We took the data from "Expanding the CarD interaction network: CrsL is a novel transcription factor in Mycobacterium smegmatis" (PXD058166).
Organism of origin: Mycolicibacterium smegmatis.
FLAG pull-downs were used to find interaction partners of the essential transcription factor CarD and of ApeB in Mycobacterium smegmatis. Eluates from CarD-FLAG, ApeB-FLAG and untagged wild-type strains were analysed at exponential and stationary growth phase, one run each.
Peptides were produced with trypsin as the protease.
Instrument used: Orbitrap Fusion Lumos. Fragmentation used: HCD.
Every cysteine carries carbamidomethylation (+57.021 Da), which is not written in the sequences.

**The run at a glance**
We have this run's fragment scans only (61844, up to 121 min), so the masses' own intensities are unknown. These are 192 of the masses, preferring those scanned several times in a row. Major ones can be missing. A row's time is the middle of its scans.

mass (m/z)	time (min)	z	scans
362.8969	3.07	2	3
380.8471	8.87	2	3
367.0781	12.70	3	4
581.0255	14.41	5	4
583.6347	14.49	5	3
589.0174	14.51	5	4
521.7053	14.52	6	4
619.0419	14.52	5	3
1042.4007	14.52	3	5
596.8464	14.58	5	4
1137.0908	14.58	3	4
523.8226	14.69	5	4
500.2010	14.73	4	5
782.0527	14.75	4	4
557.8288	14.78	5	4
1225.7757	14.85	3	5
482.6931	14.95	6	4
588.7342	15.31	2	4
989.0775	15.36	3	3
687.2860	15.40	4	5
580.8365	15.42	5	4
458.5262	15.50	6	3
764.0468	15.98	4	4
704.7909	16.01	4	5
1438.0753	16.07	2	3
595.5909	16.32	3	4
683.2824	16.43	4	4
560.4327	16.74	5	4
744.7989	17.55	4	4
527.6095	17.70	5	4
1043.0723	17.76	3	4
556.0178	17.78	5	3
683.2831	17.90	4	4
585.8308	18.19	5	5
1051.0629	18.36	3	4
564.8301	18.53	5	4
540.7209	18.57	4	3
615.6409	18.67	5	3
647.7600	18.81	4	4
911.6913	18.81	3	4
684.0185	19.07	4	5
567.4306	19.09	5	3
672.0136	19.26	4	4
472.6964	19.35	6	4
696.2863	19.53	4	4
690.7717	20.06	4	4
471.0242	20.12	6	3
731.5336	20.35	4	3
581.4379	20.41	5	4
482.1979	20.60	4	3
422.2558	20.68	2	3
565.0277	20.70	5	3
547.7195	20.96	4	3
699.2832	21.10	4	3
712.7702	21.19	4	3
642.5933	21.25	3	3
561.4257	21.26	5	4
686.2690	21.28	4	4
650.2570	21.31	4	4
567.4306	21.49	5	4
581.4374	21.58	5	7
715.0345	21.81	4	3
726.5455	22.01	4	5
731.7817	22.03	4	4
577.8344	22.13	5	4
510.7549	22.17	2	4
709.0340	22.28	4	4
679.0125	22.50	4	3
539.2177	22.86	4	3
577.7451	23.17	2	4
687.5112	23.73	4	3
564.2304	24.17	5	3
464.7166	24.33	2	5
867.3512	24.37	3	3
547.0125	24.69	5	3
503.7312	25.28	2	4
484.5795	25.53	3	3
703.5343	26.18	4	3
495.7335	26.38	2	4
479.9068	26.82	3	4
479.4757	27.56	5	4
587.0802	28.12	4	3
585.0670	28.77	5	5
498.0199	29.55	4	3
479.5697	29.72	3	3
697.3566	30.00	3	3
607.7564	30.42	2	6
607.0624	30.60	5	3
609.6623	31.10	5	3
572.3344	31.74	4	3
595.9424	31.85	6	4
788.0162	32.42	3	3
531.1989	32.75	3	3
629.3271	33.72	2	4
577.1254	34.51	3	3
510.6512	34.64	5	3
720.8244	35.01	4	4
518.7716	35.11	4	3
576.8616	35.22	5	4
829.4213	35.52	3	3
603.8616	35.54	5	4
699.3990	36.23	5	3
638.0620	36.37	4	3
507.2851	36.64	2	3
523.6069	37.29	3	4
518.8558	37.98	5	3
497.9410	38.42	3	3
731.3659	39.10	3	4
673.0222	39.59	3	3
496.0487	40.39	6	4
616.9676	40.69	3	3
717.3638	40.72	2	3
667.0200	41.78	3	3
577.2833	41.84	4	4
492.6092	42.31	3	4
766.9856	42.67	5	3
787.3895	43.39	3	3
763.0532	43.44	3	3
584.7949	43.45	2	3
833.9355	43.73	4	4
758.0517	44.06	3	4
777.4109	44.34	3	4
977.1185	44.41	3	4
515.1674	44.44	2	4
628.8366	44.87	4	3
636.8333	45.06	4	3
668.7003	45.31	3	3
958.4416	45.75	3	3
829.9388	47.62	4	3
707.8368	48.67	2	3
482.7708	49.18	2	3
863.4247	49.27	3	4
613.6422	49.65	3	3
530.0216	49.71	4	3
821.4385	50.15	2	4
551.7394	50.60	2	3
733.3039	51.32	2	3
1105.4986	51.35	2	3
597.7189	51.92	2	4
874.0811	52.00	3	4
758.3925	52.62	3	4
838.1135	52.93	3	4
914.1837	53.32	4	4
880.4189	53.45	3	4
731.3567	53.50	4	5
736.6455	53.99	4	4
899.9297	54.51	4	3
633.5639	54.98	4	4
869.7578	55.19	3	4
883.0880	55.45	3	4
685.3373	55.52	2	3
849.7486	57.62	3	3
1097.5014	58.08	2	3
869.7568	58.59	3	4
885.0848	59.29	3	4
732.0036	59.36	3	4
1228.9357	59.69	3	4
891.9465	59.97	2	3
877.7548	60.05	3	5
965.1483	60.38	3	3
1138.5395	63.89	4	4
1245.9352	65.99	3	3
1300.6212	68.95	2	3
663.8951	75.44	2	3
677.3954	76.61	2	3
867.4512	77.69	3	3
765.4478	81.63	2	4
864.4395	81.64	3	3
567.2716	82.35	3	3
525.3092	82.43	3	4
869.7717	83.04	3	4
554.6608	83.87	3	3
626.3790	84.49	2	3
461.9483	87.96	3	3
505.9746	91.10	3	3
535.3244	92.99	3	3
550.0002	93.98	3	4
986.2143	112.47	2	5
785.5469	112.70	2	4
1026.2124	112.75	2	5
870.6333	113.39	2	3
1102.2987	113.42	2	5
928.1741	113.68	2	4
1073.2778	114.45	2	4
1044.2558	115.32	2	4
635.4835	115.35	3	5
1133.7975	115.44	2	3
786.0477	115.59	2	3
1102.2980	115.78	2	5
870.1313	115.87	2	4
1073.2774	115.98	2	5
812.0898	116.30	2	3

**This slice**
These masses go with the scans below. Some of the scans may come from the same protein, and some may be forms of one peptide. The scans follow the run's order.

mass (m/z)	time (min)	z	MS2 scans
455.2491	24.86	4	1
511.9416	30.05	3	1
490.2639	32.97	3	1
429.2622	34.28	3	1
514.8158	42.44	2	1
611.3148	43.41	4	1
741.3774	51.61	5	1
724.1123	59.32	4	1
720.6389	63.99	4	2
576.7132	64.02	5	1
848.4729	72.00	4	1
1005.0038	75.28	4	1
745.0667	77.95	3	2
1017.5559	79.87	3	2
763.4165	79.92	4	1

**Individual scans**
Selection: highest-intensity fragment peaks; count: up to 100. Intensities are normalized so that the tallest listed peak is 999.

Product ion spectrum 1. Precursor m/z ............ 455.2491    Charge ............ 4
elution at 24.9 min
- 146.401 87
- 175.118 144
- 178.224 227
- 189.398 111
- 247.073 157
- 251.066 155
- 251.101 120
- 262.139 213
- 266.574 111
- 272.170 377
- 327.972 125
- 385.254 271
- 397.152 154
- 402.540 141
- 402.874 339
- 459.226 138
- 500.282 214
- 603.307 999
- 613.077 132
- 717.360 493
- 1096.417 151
Ranking:
* GAREHNLRGVDLDLPR (prob. 0.90)
Peak labels: {"603.31": "b11 2+", "717.36": "b13 2+", "272.17": "y2", "385.25": "y3", "500.28": "y4", "175.12": "y1", "402.54": "b11 3+"}

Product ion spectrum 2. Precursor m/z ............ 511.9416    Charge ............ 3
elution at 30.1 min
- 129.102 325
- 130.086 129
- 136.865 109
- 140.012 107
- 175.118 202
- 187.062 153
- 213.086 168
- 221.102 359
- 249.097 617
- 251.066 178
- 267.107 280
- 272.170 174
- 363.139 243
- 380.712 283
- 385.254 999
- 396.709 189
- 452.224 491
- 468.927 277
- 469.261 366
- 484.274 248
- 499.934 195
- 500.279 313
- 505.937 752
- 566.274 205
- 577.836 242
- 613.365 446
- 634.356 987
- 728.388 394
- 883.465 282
Relative to scan 1, the neutral mass is about 284.16 Da lighter. The peaks in common include that scan's y1, y2, y3 and y4.
Ranking:
* EHNLRGVDLDLPR (prob. 0.99)
Peak labels: {"385.25": "y3", "634.36": "y11 2+", "505.94": "prec-H2O 3+", "249.10": "b2-H2O", "452.22": "b8-H2O 2+", "613.37": "y5", "728.39": "y6", "469.26": "y12 3+ isotope", "500.28": "y4", "267.11": "b2", "468.93": "y12 3+", "363.14": "b3-H2O", "566.27": "b10-H2O 2+", "175.12": "y1", "272.17": "y2"}

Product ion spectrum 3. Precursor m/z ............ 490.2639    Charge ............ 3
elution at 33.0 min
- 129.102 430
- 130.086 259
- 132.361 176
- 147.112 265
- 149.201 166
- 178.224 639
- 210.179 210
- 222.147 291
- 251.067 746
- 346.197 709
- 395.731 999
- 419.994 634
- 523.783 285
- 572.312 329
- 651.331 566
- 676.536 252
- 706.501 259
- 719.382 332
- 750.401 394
Ranking:
* TRKGEFVDLFEK (prob. 0.90)
Peak labels: {"651.33": "y5", "129.10": "y1-H2O", "750.40": "y6", "719.38": "b6", "572.31": "b5", "523.78": "b9 2+", "147.11": "y1", "130.09": "y1-NH3"}

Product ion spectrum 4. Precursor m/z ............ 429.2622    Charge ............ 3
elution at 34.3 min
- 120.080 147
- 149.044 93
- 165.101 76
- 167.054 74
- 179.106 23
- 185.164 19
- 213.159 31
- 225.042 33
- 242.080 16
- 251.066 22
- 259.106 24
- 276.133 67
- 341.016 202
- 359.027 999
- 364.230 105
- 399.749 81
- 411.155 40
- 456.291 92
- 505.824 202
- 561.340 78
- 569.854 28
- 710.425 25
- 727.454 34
Ranking:
* FQVLAPVVRTR (prob. 0.99)
Peak labels: {"505.82": "y9 2+", "120.08": "imm F", "364.23": "y6 2+", "456.29": "y8 2+", "399.75": "y7 2+", "561.34": "y10-NH3 2+", "276.13": "b2", "727.45": "y6", "569.85": "y10 2+", "710.43": "y6-NH3", "259.11": "b2-NH3"}

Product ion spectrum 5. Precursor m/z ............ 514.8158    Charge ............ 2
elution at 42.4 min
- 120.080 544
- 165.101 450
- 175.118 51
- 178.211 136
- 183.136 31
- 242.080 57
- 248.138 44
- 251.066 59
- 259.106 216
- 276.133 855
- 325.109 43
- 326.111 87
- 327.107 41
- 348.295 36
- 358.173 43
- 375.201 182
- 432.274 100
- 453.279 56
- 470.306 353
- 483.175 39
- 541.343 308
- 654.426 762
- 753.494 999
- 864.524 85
Ranking:
* FQVLAPVVR (prob. 0.99)
Peak labels: {"753.49": "y7", "276.13": "b2", "654.43": "y6", "120.08": "imm F", "470.31": "y4", "541.34": "y5", "259.11": "b2-NH3", "375.20": "b3", "864.52": "y8-NH3", "453.28": "y4-NH3", "175.12": "y1", "248.14": "a2", "358.17": "b3-NH3"}

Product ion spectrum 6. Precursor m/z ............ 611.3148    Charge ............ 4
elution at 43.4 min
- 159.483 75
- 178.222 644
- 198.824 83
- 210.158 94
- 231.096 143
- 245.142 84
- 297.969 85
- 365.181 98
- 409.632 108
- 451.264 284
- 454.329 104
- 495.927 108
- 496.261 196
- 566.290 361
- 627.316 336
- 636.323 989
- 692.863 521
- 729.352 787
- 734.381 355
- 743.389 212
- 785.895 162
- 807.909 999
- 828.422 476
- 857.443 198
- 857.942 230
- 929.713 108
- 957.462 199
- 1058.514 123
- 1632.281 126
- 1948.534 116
Ranking:
* STNRNPRSTVGTITEVYDYLR (prob. 0.90)
Peak labels: {"807.91": "b15 2+", "636.32": "b12 2+", "729.35": "y5", "692.86": "b13 2+", "828.42": "y6", "566.29": "y4", "734.38": "b14-H2O 2+", "627.32": "b12-H2O 2+", "451.26": "y3", "857.94": "b16 2+ isotope", "743.39": "b14 2+", "957.46": "y7", "857.44": "b16 2+", "231.10": "int(TE)", "1058.51": "y8", "495.93": "b14 3+", "365.18": "y5 2+"}

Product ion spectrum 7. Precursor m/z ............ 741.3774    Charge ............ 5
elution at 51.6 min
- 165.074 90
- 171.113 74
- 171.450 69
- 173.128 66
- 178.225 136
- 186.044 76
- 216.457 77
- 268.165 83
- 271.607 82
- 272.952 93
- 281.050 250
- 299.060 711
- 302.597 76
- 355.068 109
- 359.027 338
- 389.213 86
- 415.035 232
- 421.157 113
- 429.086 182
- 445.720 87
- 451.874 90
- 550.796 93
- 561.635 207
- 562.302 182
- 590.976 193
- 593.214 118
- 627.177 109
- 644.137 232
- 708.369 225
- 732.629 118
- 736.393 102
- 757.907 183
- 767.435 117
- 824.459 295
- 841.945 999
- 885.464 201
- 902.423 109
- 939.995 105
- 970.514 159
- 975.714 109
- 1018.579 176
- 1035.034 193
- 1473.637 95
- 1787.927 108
Ranking:
* QFLGQMDKPDVDFIEGLSPAVSIDQKSTNRNPR (prob. 0.90)
Peak labels: {"841.95": "y15 2+", "708.37": "y12 2+", "561.64": "y15 3+", "885.46": "y16 2+", "1035.03": "y19 2+", "757.91": "y13 2+", "970.51": "y18 2+", "902.42": "b16-NH3 2+", "550.80": "y9 2+", "389.21": "b3", "268.17": "int(PAV)"}

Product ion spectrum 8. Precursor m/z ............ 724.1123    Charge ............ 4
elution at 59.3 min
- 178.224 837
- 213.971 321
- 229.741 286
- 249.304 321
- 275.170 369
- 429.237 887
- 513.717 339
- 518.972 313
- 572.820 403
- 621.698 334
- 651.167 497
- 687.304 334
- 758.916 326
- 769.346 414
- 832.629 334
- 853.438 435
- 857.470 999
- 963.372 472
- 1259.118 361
Ranking:
* QFLGQM(+15.99)DKPDVDFIEGLSPAVSIDQK (prob. 0.60)
Peak labels: {"857.47": "y8", "429.24": "y8 2+", "769.35": "b13 2+", "275.17": "y2", "687.30": "b12-NH3 2+"}

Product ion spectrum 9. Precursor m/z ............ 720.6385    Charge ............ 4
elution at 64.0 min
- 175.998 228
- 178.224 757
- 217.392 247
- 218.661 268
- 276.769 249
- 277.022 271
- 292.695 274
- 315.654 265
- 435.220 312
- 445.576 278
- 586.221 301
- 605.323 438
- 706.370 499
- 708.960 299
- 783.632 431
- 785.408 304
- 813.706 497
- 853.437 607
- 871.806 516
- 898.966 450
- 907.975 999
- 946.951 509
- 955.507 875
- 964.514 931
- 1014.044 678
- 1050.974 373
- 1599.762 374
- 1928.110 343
Ranking:
* EHNLRGVDLDLPRDALIVFTGLSGSGK (prob. 0.90)
Peak labels: {"907.98": "b16 2+", "964.51": "b17 2+", "955.51": "b17-H2O 2+", "1014.04": "b18 2+", "853.44": "y9", "871.81": "y25 3+", "706.37": "y8", "898.97": "b16-H2O 2+", "605.32": "y7", "435.22": "y5"}

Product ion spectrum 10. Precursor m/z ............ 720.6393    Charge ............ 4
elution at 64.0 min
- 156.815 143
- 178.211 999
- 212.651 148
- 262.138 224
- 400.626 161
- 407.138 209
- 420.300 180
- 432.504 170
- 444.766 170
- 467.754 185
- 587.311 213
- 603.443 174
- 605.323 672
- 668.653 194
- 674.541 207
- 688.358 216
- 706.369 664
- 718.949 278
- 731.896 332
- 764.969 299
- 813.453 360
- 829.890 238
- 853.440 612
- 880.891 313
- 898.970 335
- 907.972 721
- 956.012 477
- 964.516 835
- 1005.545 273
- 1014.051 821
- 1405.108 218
Same precursor as scan 9 and at about the same time. Shared peaks include that scan's b16 2+, b17 2+, b18 2+, y7, y8 and y9.
Ranking:
* EHNLRGVDLDLPRDALIVFTGLSGSGK (prob. 0.60)
Peak labels: {"964.52": "b17 2+", "1014.05": "b18 2+", "907.97": "b16 2+", "605.32": "y7", "706.37": "y8", "853.44": "y9", "956.01": "b17-NH3 2+", "898.97": "b16-H2O 2+", "1005.55": "b18-NH3 2+", "688.36": "y8-H2O", "587.31": "y7-H2O", "467.75": "y10-H2O 2+"}

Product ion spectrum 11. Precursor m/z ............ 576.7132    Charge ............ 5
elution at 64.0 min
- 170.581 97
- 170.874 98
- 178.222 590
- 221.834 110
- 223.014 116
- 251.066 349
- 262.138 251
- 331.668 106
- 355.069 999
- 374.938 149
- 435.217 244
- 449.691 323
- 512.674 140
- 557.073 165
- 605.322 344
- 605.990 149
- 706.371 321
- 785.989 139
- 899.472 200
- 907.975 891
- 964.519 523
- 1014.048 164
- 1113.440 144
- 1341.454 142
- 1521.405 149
The same neutral mass as scan 9, at another charge and at about the same time. Recurring here: that scan's b16 2+, b17 2+, b18 2+, y5, y7 and y8.
Ranking:
* EHNLRGVDLDLPRDALIVFTGLSGSGK (prob. 0.60)
Peak labels: {"907.98": "b16 2+", "964.52": "b17 2+", "605.32": "y7", "706.37": "y8", "435.22": "y5", "1014.05": "b18 2+"}

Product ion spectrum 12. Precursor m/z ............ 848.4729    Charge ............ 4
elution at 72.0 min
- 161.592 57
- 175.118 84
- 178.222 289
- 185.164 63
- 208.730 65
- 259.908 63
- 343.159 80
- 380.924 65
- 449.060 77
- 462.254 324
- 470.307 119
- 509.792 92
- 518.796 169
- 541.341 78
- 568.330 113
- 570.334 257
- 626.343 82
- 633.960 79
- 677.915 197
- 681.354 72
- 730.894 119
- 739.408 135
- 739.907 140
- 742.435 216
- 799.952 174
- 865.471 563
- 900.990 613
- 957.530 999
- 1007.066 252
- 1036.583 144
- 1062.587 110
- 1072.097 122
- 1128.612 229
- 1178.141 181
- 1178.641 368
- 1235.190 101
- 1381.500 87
Compared with scan 5, this peptide measures about 2362.25 Da heavier. Recurring here: that scan's y1, y4 and y5.
Ranking:
* IARQTPQQIVDQVLAMDEGLRFQVLAPVVR (prob. 0.90)
Peak labels: {"957.53": "y17 2+", "900.99": "y16 2+", "865.47": "y15 2+", "1178.64": "y21 2+ isotope", "462.25": "b8 2+", "570.33": "b5", "1007.07": "y18 2+", "1128.61": "y20 2+", "742.44": "y13 2+", "677.92": "y12 2+", "1178.14": "y21 2+", "799.95": "y14 2+", "518.80": "b9 2+", "1036.58": "b9", "739.91": "b13 2+ isotope", "739.41": "b13 2+", "730.89": "b13-NH3 2+", "470.31": "y4", "568.33": "b10 2+", "1062.59": "y19-NH3 2+", "509.79": "b9-H2O 2+", "175.12": "y1", "343.16": "int(VDQ)", "541.34": "y5", "681.35": "b12-NH3 2+"}

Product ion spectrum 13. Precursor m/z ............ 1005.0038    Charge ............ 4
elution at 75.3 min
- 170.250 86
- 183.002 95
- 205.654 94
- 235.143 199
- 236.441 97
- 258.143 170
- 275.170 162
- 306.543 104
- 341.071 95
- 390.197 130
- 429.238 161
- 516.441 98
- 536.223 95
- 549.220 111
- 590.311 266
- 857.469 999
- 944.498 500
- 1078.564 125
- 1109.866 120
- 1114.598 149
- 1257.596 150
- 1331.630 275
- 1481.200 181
Ranking:
* YVESLSAYARQFLGQMDKPDVDFIEGLSPAVSIDQK (prob. 0.60)
Peak labels: {"857.47": "y8", "944.50": "y9", "590.31": "y5", "235.14": "a2", "258.14": "y2-NH3", "275.17": "y2", "429.24": "y8 2+", "1257.60": "b22 2+", "1114.60": "y11", "390.20": "y3"}

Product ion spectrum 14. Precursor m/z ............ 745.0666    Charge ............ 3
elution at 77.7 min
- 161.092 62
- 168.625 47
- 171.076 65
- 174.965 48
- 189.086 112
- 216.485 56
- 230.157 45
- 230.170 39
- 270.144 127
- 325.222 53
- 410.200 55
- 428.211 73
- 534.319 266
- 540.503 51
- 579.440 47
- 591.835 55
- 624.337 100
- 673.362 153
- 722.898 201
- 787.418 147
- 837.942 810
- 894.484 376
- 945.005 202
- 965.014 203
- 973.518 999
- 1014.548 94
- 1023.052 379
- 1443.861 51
Ranking:
* STVGTITEVYDYLRLLYAR (prob. 0.99)
Peak labels: {"973.52": "y16 2+", "837.94": "y13 2+", "1023.05": "y17 2+", "894.48": "y14 2+", "534.32": "y8 2+", "945.01": "y15 2+", "722.90": "y11 2+", "673.36": "y10 2+", "787.42": "y12 2+", "270.14": "b3-H2O", "189.09": "b2", "1014.55": "y17-NH3 2+", "428.21": "b5-H2O", "171.08": "b2-H2O", "161.09": "a2", "591.84": "y9 2+"}

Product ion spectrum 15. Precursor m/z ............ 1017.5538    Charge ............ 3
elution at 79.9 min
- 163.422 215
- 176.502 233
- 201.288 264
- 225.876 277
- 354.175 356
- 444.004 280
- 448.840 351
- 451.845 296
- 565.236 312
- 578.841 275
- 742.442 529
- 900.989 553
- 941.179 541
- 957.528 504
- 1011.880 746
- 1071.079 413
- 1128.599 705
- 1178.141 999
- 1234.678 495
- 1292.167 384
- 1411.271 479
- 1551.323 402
Compared with scan 12, this peptide measures about 340.22 Da lighter. Shared peaks include that scan's y13 2+, y16 2+, y17 2+, y20 2+ and y21 2+.
Ranking:
* QTPQQIVDQVLAMDEGLRFQVLAPVVR (prob. 0.90)
Peak labels: {"1178.14": "y21 2+", "1011.88": "prec-NH3 3+", "1128.60": "y20 2+", "900.99": "y16 2+", "941.18": "y25 3+", "742.44": "y13 2+", "957.53": "y17 2+", "1234.68": "y22 2+", "1411.27": "y25 2+", "1071.08": "y19 2+", "354.18": "int(PQQ)"}

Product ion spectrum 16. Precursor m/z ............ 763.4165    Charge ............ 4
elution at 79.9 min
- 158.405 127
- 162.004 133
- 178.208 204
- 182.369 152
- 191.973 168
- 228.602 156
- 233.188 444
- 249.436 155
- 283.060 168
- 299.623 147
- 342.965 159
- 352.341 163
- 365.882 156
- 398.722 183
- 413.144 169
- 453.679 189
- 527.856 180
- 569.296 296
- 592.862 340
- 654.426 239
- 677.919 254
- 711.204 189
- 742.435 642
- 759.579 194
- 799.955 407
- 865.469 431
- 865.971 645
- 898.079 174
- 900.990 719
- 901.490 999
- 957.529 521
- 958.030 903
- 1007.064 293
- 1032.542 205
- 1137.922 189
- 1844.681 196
The same neutral mass as scan 15, at another charge and at about the same time. The peaks in common include scan 15's y13 2+, y16 2+ and y17 2+.
Ranking:
* QTPQQIVDQVLAMDEGLRFQVLAPVVR (prob. 0.90)
Peak labels: {"901.49": "y16 2+ isotope", "958.03": "y17 2+ isotope", "900.99": "y16 2+", "865.97": "y15 2+ isotope", "742.44": "y13 2+", "957.53": "y17 2+", "865.47": "y15 2+", "799.96": "y14 2+", "592.86": "y10 2+", "1007.06": "y18 2+", "677.92": "y12 2+", "654.43": "y6"}

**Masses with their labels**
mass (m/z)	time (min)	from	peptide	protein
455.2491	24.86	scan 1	GAREHNLRGVDLDLPR	uvrA
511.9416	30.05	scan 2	EHNLRGVDLDLPR	uvrA
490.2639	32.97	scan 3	TRKGEFVDLFEK	uvrA
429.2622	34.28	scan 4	FQVLAPVVRTR	uvrA
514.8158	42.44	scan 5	FQVLAPVVR	uvrA
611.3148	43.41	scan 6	STNRNPRSTVGTITEVYDYLR	uvrA
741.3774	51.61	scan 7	QFLGQMDKPDVDFIEGLSPAVSIDQKSTNRNPR	uvrA
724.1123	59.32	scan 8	QFLGQM(+15.99)DKPDVDFIEGLSPAVSIDQK (uncertain)	uvrA, if the peptide is right
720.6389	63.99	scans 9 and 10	EHNLRGVDLDLPRDALIVFTGLSGSGK	uvrA
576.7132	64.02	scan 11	EHNLRGVDLDLPRDALIVFTGLSGSGK (uncertain)	uvrA, if the peptide is right
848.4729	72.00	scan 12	IARQTPQQIVDQVLAMDEGLRFQVLAPVVR	uvrA
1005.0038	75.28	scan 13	YVESLSAYARQFLGQMDKPDVDFIEGLSPAVSIDQK (uncertain)	uvrA, if the peptide is right
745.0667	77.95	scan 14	STVGTITEVYDYLRLLYAR	uvrA
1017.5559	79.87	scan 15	QTPQQIVDQVLAMDEGLRFQVLAPVVR	uvrA
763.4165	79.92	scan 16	QTPQQIVDQVLAMDEGLRFQVLAPVVR	uvrA

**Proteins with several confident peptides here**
- Scans 1, 2, 3, 4, 5, 6, 7, 9, 12, 14, 15 and 16: 11 peptides of UvrABC system protein A (uvrA, A0QYW4). These scans cover residues 9-38, 64-115 and 128-169 of its 964 residues. Scans 8, 10, 11 and 13 may belong here too.